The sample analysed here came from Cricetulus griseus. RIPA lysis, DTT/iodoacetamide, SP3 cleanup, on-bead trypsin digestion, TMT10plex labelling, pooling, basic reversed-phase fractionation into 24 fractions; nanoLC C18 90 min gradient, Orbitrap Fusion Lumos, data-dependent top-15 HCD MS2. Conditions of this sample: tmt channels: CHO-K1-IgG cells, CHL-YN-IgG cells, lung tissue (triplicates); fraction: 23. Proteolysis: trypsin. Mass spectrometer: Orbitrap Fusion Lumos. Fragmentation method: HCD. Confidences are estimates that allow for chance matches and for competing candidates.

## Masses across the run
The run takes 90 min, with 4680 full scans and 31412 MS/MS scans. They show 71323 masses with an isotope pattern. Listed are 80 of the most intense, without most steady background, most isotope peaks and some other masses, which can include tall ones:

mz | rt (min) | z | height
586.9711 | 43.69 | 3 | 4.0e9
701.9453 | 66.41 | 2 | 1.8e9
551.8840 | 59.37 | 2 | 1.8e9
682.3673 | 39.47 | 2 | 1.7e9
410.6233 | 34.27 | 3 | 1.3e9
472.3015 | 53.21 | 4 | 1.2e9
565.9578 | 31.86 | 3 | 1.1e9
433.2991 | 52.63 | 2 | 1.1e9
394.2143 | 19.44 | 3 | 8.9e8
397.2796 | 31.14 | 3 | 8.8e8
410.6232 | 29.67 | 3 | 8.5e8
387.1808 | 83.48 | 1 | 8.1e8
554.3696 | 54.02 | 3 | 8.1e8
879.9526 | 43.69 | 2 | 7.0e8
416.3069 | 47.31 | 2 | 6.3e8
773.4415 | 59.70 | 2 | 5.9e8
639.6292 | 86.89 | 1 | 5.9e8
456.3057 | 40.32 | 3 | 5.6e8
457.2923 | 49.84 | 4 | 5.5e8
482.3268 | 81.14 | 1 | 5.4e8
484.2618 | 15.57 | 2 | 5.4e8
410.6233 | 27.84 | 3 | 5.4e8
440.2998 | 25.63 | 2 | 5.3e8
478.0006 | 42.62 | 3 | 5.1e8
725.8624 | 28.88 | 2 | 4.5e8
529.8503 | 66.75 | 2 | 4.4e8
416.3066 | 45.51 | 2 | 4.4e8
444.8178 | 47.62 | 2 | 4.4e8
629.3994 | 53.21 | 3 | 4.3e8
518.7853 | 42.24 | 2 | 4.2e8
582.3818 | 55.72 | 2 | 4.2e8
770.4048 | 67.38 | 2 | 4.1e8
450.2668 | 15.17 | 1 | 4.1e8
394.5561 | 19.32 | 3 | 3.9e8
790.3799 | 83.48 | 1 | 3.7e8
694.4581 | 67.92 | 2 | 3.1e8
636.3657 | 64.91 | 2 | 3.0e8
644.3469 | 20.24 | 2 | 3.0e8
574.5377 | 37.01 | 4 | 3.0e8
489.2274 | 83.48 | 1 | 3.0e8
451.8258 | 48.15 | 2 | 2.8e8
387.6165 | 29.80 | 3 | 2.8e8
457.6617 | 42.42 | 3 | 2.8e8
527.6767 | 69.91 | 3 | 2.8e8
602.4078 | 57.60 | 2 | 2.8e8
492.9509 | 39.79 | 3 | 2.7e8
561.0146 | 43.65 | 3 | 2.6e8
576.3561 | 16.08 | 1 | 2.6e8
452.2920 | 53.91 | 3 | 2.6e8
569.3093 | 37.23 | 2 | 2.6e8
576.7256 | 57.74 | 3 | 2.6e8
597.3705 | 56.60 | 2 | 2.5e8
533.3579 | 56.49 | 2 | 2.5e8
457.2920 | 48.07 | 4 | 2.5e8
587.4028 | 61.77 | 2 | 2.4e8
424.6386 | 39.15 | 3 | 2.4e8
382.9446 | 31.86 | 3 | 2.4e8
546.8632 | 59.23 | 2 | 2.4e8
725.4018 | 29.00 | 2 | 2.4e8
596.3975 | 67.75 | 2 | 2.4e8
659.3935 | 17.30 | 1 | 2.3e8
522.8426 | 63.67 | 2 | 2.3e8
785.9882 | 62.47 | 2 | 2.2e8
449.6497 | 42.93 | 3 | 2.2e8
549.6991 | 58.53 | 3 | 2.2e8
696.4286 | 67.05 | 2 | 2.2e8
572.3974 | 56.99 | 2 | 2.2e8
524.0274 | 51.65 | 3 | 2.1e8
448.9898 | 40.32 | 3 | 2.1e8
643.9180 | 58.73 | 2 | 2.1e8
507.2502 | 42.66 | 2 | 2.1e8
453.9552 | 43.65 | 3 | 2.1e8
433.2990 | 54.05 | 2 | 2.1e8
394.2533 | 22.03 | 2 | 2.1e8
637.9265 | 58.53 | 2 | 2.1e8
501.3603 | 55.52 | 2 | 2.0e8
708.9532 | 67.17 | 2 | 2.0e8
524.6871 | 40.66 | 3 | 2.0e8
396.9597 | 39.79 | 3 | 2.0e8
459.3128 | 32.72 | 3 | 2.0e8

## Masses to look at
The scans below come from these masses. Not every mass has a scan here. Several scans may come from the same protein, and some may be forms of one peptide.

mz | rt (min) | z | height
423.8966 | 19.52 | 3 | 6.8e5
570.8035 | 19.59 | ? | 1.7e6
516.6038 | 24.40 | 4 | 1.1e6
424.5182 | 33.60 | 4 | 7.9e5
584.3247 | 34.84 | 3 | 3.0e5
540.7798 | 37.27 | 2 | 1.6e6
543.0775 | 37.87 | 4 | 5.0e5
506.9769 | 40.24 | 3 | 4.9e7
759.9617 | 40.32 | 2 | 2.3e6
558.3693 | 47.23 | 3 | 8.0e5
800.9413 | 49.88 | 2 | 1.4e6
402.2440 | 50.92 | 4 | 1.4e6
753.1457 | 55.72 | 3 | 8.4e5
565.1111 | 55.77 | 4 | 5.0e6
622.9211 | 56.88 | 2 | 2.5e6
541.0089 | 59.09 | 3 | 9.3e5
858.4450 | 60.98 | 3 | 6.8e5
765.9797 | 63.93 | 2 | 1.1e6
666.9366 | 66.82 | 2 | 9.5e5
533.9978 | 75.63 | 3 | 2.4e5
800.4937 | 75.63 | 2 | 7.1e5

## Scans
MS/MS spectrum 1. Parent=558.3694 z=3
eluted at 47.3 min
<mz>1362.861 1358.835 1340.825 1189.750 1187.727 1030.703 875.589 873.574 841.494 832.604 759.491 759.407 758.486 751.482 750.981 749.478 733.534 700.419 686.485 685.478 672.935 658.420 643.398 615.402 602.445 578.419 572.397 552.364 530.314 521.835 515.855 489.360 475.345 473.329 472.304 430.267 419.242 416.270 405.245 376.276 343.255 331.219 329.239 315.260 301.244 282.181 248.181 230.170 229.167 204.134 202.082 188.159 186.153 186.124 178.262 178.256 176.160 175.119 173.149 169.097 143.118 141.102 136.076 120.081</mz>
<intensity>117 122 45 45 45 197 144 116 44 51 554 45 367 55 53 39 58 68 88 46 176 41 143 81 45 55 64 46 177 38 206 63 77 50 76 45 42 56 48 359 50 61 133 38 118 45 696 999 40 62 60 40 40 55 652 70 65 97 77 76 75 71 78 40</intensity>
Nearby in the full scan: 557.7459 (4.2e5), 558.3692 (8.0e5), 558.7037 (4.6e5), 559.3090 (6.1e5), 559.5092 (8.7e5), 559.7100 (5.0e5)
Peptide candidates:
#1 [TMT6plex]-VSNLPTVK[TMT6plex]K[TMT6plex] (0.99)
Explained peaks:
230.170: tag ion
376.276: y1
515.855: y5++
1030.703: y5
530.314: b3
672.935: y8++
643.398: b4
329.239: b1
301.244: a1
615.402: a4
572.397: y6++
733.534: y2
416.270: b2
832.604: y3
552.364: p-H2O+++
841.494: b6

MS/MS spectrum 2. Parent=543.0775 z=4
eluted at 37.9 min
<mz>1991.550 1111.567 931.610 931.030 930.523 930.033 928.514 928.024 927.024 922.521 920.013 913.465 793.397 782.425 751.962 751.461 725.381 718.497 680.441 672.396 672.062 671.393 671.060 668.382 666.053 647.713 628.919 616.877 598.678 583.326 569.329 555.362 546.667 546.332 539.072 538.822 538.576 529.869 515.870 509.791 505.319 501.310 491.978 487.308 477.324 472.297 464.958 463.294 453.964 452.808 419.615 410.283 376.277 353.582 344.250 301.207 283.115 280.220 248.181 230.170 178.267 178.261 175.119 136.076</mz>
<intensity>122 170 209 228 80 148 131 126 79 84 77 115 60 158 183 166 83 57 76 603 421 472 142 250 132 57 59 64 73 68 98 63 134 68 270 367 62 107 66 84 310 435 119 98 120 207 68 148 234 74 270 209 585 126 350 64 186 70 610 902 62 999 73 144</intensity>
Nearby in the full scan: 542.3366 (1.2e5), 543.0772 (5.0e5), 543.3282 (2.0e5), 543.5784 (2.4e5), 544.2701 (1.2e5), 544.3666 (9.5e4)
Peptide candidates:
#1 [TMT6plex]-K[TMT6plex]NK[TMT6plex]PTMNYEK[TMT6plex] (0.99)
Explained peaks:
230.170: tag ion
376.277: y1
501.310: b7+++
538.822: p-NH3++++
505.319: y2
419.615: b5+++
539.072: p-NH3++++ 13C
668.382: y3
751.962: b7++ 13C
1111.567: y7
751.461: b7++
782.425: y4
463.294: b6+++
136.076: immonium Y
353.582: b3+++
913.465: y5
529.869: b3++
487.308: y2-H2O
598.678: b9+++
538.576: p-H2O++++
628.919: b5++

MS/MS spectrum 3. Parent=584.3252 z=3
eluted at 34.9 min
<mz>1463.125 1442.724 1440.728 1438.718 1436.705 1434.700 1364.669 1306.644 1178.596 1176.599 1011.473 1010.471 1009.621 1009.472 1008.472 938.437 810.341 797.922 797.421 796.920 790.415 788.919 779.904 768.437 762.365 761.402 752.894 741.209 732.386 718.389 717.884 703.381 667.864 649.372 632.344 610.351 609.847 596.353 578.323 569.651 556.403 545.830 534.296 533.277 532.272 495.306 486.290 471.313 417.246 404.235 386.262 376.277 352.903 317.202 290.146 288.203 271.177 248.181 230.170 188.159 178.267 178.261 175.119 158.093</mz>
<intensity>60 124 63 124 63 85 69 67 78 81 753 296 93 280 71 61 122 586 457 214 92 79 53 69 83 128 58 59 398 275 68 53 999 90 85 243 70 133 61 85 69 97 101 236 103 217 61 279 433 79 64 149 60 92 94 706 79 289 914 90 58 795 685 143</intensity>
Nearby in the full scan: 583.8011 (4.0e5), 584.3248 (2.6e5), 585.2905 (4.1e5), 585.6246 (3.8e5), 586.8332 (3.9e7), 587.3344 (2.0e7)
Peptide candidates:
#1 [TMT6plex]-SSEVK[TMT6plex]TEDELR (0.99)
Explained peaks:
667.864: b8++
230.170: tag ion
288.203: y2
175.119: y1
417.246: y3
732.386: b9++
610.351: b7++
533.277: b3
495.306: b5++
158.093: y1-NH3
532.272: y4
545.830: b6++
317.202: b1
632.344: b4
762.365: y6
404.235: b2
271.177: y2-NH3
609.847: y8++
717.884: y10++
578.323: p-H2O+++
703.381: K[TMT6plex]TED internal

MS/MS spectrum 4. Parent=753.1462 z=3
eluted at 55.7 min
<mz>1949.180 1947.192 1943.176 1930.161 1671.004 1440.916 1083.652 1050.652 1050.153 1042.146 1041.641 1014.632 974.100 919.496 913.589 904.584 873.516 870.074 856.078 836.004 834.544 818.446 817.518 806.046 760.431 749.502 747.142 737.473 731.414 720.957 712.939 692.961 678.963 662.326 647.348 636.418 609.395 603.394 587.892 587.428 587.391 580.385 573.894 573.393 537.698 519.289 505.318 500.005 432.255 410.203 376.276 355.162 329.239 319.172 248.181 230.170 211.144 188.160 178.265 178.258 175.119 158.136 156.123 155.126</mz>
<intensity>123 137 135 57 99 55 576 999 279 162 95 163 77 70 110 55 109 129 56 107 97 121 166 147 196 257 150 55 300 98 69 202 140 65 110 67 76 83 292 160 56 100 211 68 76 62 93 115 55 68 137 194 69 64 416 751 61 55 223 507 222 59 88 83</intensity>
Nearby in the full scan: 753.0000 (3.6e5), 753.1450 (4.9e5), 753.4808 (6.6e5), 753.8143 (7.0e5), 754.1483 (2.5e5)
Peptide candidates:
#1 [TMT6plex]-K[TMT6plex]TEK[TMT6plex]PLILQSLGSR (0.99)
Explained peaks:
230.170: tag ion
1083.652: y10
587.892: b4++
749.502: b7++
175.119: y1
692.961: b6++
760.431: y7
817.518: b3
587.428: b1
747.142: p-H2O+++
806.046: b8++
870.074: b9++
913.589: b10++
647.348: y6
873.516: y8
836.004: y13++
1671.004: y13
720.957: y11++
636.418: b5++
319.172: y3
519.289: y5
904.584: b10-H2O++
1440.916: y11
432.255: y4

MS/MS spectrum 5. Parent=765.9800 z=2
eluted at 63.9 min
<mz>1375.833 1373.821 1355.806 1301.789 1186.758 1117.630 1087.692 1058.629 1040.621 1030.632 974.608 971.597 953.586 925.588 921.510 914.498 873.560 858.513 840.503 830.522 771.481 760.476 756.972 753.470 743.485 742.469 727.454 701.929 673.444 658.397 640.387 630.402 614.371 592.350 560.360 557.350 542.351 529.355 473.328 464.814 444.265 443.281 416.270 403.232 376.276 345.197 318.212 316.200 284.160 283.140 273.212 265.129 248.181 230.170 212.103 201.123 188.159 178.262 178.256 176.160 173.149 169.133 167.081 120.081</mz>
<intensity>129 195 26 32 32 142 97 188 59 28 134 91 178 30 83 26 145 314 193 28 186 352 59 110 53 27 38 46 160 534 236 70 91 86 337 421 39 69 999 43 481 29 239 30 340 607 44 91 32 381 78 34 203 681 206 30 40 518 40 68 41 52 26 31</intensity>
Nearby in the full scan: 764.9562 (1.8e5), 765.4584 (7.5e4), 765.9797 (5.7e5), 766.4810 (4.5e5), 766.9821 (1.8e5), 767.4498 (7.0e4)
Peptide candidates:
#1 [TMT6plex]-VLESLSSIPK[TMT6plex] (0.70)
#2 anything else (0.30)
Explained peaks:
473.328: y2
230.170: tag ion
658.397: b4
760.476: y5
376.276: y1
858.513: b6
640.387: b4-H2O
840.503: b6-H2O
1058.629: b8
771.481: b5
673.444: y4
873.560: y6
753.470: b5-H2O
630.402: a4
756.972: p-H2O++
1040.621: b8-H2O
743.485: a5
1030.632: a8
830.522: a6
742.469: y5-H2O

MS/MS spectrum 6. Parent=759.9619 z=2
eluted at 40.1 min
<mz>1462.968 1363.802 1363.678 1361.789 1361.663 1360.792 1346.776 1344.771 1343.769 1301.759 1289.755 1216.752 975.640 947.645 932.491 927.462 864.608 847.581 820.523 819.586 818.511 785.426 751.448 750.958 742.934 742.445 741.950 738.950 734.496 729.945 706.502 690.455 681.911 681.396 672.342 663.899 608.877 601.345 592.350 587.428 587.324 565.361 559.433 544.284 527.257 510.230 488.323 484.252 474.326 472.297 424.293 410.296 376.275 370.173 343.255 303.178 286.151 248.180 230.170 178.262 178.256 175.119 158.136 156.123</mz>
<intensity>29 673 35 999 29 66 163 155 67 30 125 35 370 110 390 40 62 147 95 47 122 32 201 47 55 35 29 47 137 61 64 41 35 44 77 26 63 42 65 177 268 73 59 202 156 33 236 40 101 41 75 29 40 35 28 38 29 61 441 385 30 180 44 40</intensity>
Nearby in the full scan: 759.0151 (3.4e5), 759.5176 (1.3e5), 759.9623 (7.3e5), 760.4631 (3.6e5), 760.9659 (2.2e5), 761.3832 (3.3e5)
Peptide candidates:
#1 [TMT6plex]-K[TMT6plex]FLQPGSQR (0.99)
Explained peaks:
230.170: tag ion
932.491: y8
975.640: b4
488.323: b4++
544.284: y5
751.448: p-NH3++
175.119: y1
587.428: b1
527.257: y5-NH3
847.581: b3
734.496: b2
947.645: a4
672.342: y6
565.361: b6++
706.502: a2
608.877: b7++
559.433: a1
750.958: p-H2O++
819.586: a3
303.178: y2
370.173: QPGS internal
1216.752: b7
785.426: y7
286.151: y2-NH3
663.899: b8-H2O++

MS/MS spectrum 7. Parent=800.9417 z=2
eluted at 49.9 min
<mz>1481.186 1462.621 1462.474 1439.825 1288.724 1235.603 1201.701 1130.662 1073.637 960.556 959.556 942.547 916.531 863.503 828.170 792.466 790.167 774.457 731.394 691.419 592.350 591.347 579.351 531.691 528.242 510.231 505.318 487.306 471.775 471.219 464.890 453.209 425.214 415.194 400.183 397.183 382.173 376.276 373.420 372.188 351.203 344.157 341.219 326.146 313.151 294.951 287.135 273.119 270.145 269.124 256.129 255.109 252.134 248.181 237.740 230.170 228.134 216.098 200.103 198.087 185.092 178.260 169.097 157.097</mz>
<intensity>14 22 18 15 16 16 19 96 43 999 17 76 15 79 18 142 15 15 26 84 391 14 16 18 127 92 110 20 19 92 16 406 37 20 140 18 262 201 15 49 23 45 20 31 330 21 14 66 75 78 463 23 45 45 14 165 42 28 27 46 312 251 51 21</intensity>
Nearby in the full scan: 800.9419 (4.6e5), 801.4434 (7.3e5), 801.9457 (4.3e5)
Peptide candidates:
#1 [Acetyl]-AAAGSAGLPATVSEK[TMT6plex] (0.99)
Explained peaks:
960.556: y7
256.129: b3
453.209: b6-H2O
592.350: y3
313.151: b4
185.092: b2
382.173: b5-H2O
376.276: y1
230.170: tag ion
792.466: y5
400.183: b5
528.242: b7
505.318: y2
1130.662: y9
510.231: b7-H2O
471.219: b6
691.419: y4
863.503: y6
942.547: y7-H2O
270.145: PAT internal
273.119: GSAG internal
169.097: PA internal
372.188: a5
198.087: AGS-H2O internal
252.134: PAT-H2O internal
1073.637: y8
228.134: a3
216.098: AGS internal
200.103: AAG internal
157.097: a2
487.306: y2-H2O
471.775: y7-H2O++
1201.701: y10
1288.724: y11
774.457: y5-H2O
287.135: AAGS internal

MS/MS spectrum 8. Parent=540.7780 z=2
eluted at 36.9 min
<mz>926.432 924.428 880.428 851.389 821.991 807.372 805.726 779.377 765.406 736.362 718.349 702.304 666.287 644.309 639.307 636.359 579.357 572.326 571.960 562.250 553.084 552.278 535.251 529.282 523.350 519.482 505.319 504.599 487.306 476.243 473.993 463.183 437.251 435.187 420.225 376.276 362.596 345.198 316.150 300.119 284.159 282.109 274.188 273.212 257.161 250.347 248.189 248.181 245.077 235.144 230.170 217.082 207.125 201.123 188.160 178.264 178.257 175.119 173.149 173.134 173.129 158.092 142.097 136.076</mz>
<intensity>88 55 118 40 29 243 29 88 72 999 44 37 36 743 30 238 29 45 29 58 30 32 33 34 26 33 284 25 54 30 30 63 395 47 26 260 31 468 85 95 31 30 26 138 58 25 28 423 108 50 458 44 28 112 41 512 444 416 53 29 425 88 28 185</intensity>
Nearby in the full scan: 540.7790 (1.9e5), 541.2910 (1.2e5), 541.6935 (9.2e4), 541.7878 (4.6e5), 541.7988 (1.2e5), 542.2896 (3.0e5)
Peptide candidates:
#1 [TMT6plex]-DPSDYVR (0.99)
Explained peaks:
736.362: y6
644.309: b4
345.198: b1
230.170: tag ion
175.119: y1
437.251: y3
807.372: b5
136.076: immonium Y
300.119: PSD internal
779.377: a5
158.092: y1-NH3
463.183: PSDY internal
257.161: y2-NH3
562.250: PSDYV internal
718.349: y6-H2O
529.282: b3
535.251: y4-NH3
552.278: y4
639.307: y5
282.109: PSD-H2O internal
420.225: y3-NH3
274.188: y2

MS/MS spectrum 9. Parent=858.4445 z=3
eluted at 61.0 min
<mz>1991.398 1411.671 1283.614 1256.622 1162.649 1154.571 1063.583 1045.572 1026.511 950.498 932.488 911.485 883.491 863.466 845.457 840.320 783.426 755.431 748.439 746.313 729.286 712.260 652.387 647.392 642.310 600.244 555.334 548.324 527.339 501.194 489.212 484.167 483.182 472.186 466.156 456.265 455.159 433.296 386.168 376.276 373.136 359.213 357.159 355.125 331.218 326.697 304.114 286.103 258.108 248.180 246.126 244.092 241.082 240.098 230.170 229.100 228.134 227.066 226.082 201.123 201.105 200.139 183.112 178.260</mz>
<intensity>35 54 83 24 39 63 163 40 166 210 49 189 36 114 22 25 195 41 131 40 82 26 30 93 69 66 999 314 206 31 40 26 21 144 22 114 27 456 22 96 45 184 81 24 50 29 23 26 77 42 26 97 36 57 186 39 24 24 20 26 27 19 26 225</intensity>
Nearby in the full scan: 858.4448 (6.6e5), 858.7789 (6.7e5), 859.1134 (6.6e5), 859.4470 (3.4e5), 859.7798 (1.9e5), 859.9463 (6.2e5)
Peptide candidates:
#1 [TMT6plex]-EPVPMQDQEQVLSDTVDGK[TMT6plex] (0.99)
Explained peaks:
555.334: b3
433.296: y2
548.324: y3
950.498: y7
527.339: a3
783.426: b5
911.485: b6
230.170: tag ion
359.213: b1
1026.511: b7
1063.583: y8
472.186: PMQD internal
748.439: y5
456.265: b2
863.466: y6
244.092: QD internal
376.276: y1
647.392: y4
1283.614: b9
729.286: PMQDQE internal
357.159: PMQ internal
258.108: QE internal
600.244: PMQDQ internal
1154.571: b8
240.098: QE-H2O internal
1411.671: b10
331.218: a1
932.488: y7-H2O
373.136: DQE internal
755.431: a5
1045.572: y8-H2O
229.100: PM internal
1162.649: y9
883.491: a6
501.194: QDQE internal
652.387: b4
201.105: PM-CO internal
286.103: SDT-H2O internal
201.123: LS internal
183.112: LS-H2O internal
228.134: QV internal
355.125: DQE-H2O internal
304.114: SDT internal
845.457: y6-H2O
386.168: QEQ internal
200.139: QV-CO internal

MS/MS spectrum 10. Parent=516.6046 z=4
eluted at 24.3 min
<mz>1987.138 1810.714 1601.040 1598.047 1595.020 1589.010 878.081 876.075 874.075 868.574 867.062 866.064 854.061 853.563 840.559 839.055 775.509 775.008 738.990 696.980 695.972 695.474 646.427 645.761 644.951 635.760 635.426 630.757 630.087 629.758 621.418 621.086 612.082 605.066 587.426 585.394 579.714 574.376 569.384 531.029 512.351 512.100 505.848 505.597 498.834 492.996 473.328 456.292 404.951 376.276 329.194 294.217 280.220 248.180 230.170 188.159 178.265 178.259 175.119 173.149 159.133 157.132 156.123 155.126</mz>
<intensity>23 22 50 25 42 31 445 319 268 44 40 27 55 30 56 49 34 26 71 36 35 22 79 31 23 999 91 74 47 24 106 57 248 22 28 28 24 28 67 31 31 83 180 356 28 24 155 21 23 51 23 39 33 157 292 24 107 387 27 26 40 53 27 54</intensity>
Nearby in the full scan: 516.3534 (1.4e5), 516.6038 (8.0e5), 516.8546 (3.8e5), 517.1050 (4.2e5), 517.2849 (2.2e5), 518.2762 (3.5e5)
Peptide candidates: not identified

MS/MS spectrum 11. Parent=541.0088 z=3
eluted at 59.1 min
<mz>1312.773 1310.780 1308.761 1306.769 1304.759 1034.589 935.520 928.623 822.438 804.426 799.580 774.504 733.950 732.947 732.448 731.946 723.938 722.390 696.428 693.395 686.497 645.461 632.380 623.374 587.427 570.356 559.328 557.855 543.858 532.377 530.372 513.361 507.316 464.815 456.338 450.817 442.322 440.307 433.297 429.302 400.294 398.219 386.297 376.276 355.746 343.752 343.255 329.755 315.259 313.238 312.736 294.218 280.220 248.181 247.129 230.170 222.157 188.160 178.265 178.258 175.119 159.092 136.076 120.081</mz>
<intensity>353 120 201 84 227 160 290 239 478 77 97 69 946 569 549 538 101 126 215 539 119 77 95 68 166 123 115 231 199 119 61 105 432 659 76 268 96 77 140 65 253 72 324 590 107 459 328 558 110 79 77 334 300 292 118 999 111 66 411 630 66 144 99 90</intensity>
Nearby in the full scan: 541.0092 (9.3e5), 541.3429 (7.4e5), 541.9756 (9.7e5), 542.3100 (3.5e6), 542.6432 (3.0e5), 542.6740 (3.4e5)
Peptide candidates:
#1 [TMT6plex]-K[TMT6plex]VIEWMK[TMT6plex] (0.99)
Explained peaks:
230.170: tag ion
464.815: b4++
376.276: y1
693.395: y3
822.438: y4
343.752: b2++
507.316: y2
294.218: b1++
935.520: y5
400.294: b3++
928.623: b4
557.855: b5++
587.427: b1
1034.589: y6
159.092: immonium W
686.497: b2
799.580: b3
804.426: y4-H2O
623.374: b6++

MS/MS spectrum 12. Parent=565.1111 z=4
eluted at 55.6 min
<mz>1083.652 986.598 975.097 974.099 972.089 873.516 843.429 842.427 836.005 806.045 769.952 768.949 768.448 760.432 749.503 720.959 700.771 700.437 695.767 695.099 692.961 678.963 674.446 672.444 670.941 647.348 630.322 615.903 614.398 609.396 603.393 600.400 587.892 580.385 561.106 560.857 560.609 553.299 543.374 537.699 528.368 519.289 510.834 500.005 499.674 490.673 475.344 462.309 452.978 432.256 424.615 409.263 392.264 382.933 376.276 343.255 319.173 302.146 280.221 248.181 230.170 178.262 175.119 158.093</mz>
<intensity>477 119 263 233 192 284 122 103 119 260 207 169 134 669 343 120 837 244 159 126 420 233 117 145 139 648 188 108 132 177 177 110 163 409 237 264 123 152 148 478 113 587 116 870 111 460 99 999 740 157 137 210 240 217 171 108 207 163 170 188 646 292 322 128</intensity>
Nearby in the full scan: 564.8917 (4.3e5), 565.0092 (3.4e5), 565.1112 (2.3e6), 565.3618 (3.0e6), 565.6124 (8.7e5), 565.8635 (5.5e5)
Same neutral mass as scan 4, in a different charge state and at about the same time. Recurring here: scan 4's y4, y5, y6, y7, y8, y10, y11++ and y13++.
Peptide candidates:
#1 [TMT6plex]-K[TMT6plex]TEK[TMT6plex]PLILQSLGSR (0.99)
Explained peaks:
462.309: b6+++
500.005: b7+++
760.432: y7
647.348: y6
230.170: tag ion
519.289: y5
537.699: b8+++
1083.652: y10
692.961: b6++
580.385: b9+++
749.503: b7++
175.119: y1
873.516: y8
560.857: p-NH3++++
806.045: b8++
392.264: b4+++
561.106: p-NH3++++ 13C
409.263: b3++
319.173: y3
630.322: y6-NH3
609.396: b10+++
302.146: y3-NH3
587.892: b4++
432.256: y4
424.615: b5+++
158.093: y1-NH3
560.609: p-H2O++++
720.959: y11++
986.598: y9
836.005: y13++

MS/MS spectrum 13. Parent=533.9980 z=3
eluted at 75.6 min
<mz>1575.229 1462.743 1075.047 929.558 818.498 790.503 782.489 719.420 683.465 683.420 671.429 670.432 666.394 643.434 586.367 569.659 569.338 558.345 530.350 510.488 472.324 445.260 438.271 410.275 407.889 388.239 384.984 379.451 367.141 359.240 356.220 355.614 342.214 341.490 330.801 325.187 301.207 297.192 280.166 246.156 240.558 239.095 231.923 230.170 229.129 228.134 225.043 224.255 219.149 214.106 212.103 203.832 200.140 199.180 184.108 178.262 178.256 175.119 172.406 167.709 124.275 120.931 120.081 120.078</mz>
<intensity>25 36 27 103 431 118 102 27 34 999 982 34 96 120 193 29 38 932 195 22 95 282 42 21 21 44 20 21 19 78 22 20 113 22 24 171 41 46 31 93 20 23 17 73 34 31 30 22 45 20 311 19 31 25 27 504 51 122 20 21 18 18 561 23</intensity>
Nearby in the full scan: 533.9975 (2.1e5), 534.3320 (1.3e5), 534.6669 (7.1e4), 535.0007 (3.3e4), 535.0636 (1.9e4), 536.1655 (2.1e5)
Peptide candidates:
#1 [TMT6plex]-ASGLLFVPNILAR (0.99)
Explained peaks:
683.420: y6
671.429: b5
558.345: b4
120.081: immonium F
818.498: b6
212.103: PN internal
445.260: b3
530.350: a4
586.367: y5
325.187: PNI internal
175.119: y1
643.434: a5
790.503: a6
342.214: y6++
929.558: y8
782.489: y7
666.394: y6-NH3
472.324: y4
246.156: y2
359.240: y3
230.170: tag ion
388.239: b2
438.271: PNIL internal
301.207: b1
569.338: y5-NH3
229.129: y2-NH3
228.134: NI internal
200.140: NI-CO internal
184.108: PN-CO internal

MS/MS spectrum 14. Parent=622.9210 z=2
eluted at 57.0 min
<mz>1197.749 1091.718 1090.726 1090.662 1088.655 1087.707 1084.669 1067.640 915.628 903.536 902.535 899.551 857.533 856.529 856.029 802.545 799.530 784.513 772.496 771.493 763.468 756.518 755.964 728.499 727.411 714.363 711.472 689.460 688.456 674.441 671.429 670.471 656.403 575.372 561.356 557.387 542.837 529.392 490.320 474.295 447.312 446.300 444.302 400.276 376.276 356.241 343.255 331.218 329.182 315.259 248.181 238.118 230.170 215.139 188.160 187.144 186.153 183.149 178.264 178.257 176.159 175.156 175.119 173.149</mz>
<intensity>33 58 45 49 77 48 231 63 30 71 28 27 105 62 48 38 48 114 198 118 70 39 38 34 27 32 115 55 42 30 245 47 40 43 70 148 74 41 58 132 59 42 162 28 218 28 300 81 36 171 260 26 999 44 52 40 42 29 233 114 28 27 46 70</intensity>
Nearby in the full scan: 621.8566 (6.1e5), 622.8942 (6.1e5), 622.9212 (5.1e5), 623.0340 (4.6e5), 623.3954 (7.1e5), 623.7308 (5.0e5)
Peptide candidates:
#1 [TMT6plex]-TLLLQAK[TMT6plex] (0.99)
Explained peaks:
230.170: tag ion
671.429: y4-NH3
376.276: y1
444.302: b2
557.387: b3
784.513: y5-NH3
331.218: b1
447.312: y2
670.471: b4
575.372: y3
688.456: y4
529.392: a3

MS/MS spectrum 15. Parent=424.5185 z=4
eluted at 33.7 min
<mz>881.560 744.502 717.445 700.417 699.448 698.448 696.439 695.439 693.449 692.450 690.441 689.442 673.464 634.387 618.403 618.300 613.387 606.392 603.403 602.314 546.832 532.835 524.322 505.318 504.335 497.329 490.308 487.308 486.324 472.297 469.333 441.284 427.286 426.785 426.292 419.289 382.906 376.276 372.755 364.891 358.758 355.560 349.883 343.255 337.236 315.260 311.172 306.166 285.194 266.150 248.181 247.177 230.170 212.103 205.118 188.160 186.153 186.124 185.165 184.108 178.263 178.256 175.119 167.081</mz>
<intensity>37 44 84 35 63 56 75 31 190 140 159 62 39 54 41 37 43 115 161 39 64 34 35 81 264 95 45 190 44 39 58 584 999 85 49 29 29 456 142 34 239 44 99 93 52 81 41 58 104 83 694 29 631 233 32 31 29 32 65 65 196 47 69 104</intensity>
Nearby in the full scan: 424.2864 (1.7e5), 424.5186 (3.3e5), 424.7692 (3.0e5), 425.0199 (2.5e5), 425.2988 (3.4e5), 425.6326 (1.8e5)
Peptide candidates: no reliable match

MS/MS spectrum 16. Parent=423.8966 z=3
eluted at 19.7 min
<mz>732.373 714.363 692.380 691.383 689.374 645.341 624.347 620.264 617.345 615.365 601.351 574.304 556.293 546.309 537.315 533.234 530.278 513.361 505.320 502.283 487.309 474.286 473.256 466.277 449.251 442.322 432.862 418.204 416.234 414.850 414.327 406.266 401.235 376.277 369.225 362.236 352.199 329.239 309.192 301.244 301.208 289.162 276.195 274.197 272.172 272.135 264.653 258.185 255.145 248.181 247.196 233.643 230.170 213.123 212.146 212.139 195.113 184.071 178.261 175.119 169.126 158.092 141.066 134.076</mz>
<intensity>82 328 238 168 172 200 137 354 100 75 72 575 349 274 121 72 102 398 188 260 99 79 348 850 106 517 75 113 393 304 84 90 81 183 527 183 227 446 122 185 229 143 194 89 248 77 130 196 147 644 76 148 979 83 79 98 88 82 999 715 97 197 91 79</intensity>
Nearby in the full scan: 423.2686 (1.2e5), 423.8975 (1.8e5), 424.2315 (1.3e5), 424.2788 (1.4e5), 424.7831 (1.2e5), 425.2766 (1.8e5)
Peptide candidates:
#1 [TMT6plex]-VIAHSDENR (0.98)
Explained peaks:
230.170: tag ion
175.119: y1
369.225: b5++
442.322: b2
329.239: b1
513.361: b3
620.264: y5
158.092: y1-NH3
301.244: a1
289.162: y2
418.204: y3
414.327: a2
272.135: y2-NH3
533.234: y4
Another precursor seems to contribute: [TMT6plex]-ADGTASAPPPR [z=3] - y2 272.172, b2 416.234, y4 466.277, b3 473.256, y5 537.315, b4 574.304, y6 624.347, b5 645.341, b6 732.373

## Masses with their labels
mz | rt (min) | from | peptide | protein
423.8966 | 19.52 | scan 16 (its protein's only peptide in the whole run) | [TMT6plex]-VIAHSDENR | Arhgap9 (rests on one peptide)
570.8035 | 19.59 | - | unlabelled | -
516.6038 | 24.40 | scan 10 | unlabelled | -
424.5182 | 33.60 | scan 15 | unlabelled | -
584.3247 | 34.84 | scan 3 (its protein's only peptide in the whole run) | [TMT6plex]-SSEVK[TMT6plex]TEDELR | Auh (rests on one peptide)
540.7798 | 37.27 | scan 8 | [TMT6plex]-DPSDYVR | RNA-binding protein 42 (G3HPT2)
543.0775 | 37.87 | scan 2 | [TMT6plex]-K[TMT6plex]NK[TMT6plex]PTMNYEK[TMT6plex] | GA-binding protein alpha chain (G3HMG5)
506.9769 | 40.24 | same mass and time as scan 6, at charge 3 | [TMT6plex]-K[TMT6plex]FLQPGSQR | Glutathione S-transferase (A0A8C2QK40)
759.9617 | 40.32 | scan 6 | [TMT6plex]-K[TMT6plex]FLQPGSQR | Glutathione S-transferase (A0A8C2QK40)
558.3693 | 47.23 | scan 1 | [TMT6plex]-VSNLPTVK[TMT6plex]K[TMT6plex] | Glutathione S-transferase (A0A8C2QK40)
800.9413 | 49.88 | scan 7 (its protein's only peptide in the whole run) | [Acetyl]-AAAGSAGLPATVSEK[TMT6plex] | Ranbp6 (rests on one peptide)
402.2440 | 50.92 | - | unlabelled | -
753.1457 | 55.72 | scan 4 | [TMT6plex]-K[TMT6plex]TEK[TMT6plex]PLILQSLGSR | Cd2ap
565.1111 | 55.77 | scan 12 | [TMT6plex]-K[TMT6plex]TEK[TMT6plex]PLILQSLGSR | Cd2ap
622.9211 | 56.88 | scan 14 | [TMT6plex]-TLLLQAK[TMT6plex] | RNA-binding protein 42 (G3HPT2)
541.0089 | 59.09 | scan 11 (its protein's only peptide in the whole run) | [TMT6plex]-K[TMT6plex]VIEWMK[TMT6plex] | Eri1 (rests on one peptide)
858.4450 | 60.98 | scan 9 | [TMT6plex]-EPVPMQDQEQVLSDTVDGK[TMT6plex] | Ras GTPase-activating protein 1 (A0A061IJ42)
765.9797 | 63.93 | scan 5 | [TMT6plex]-VLESLSSIPK[TMT6plex] (uncertain) | -
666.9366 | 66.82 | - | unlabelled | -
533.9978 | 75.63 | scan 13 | [TMT6plex]-ASGLLFVPNILAR | Endog
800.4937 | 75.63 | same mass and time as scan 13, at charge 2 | [TMT6plex]-ASGLLFVPNILAR | Endog

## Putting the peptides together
- Scans 1 and 6: 2 peptides of Glutathione S-transferase (A0A8C2QK40). These scans cover residues 188-204 of its 221 residues.
- Scans 8 and 14: 2 peptides of RNA-binding protein 42 (I79_012803, G3HPT2). These scans cover residues 54-60 and 662-668 of its 711 residues.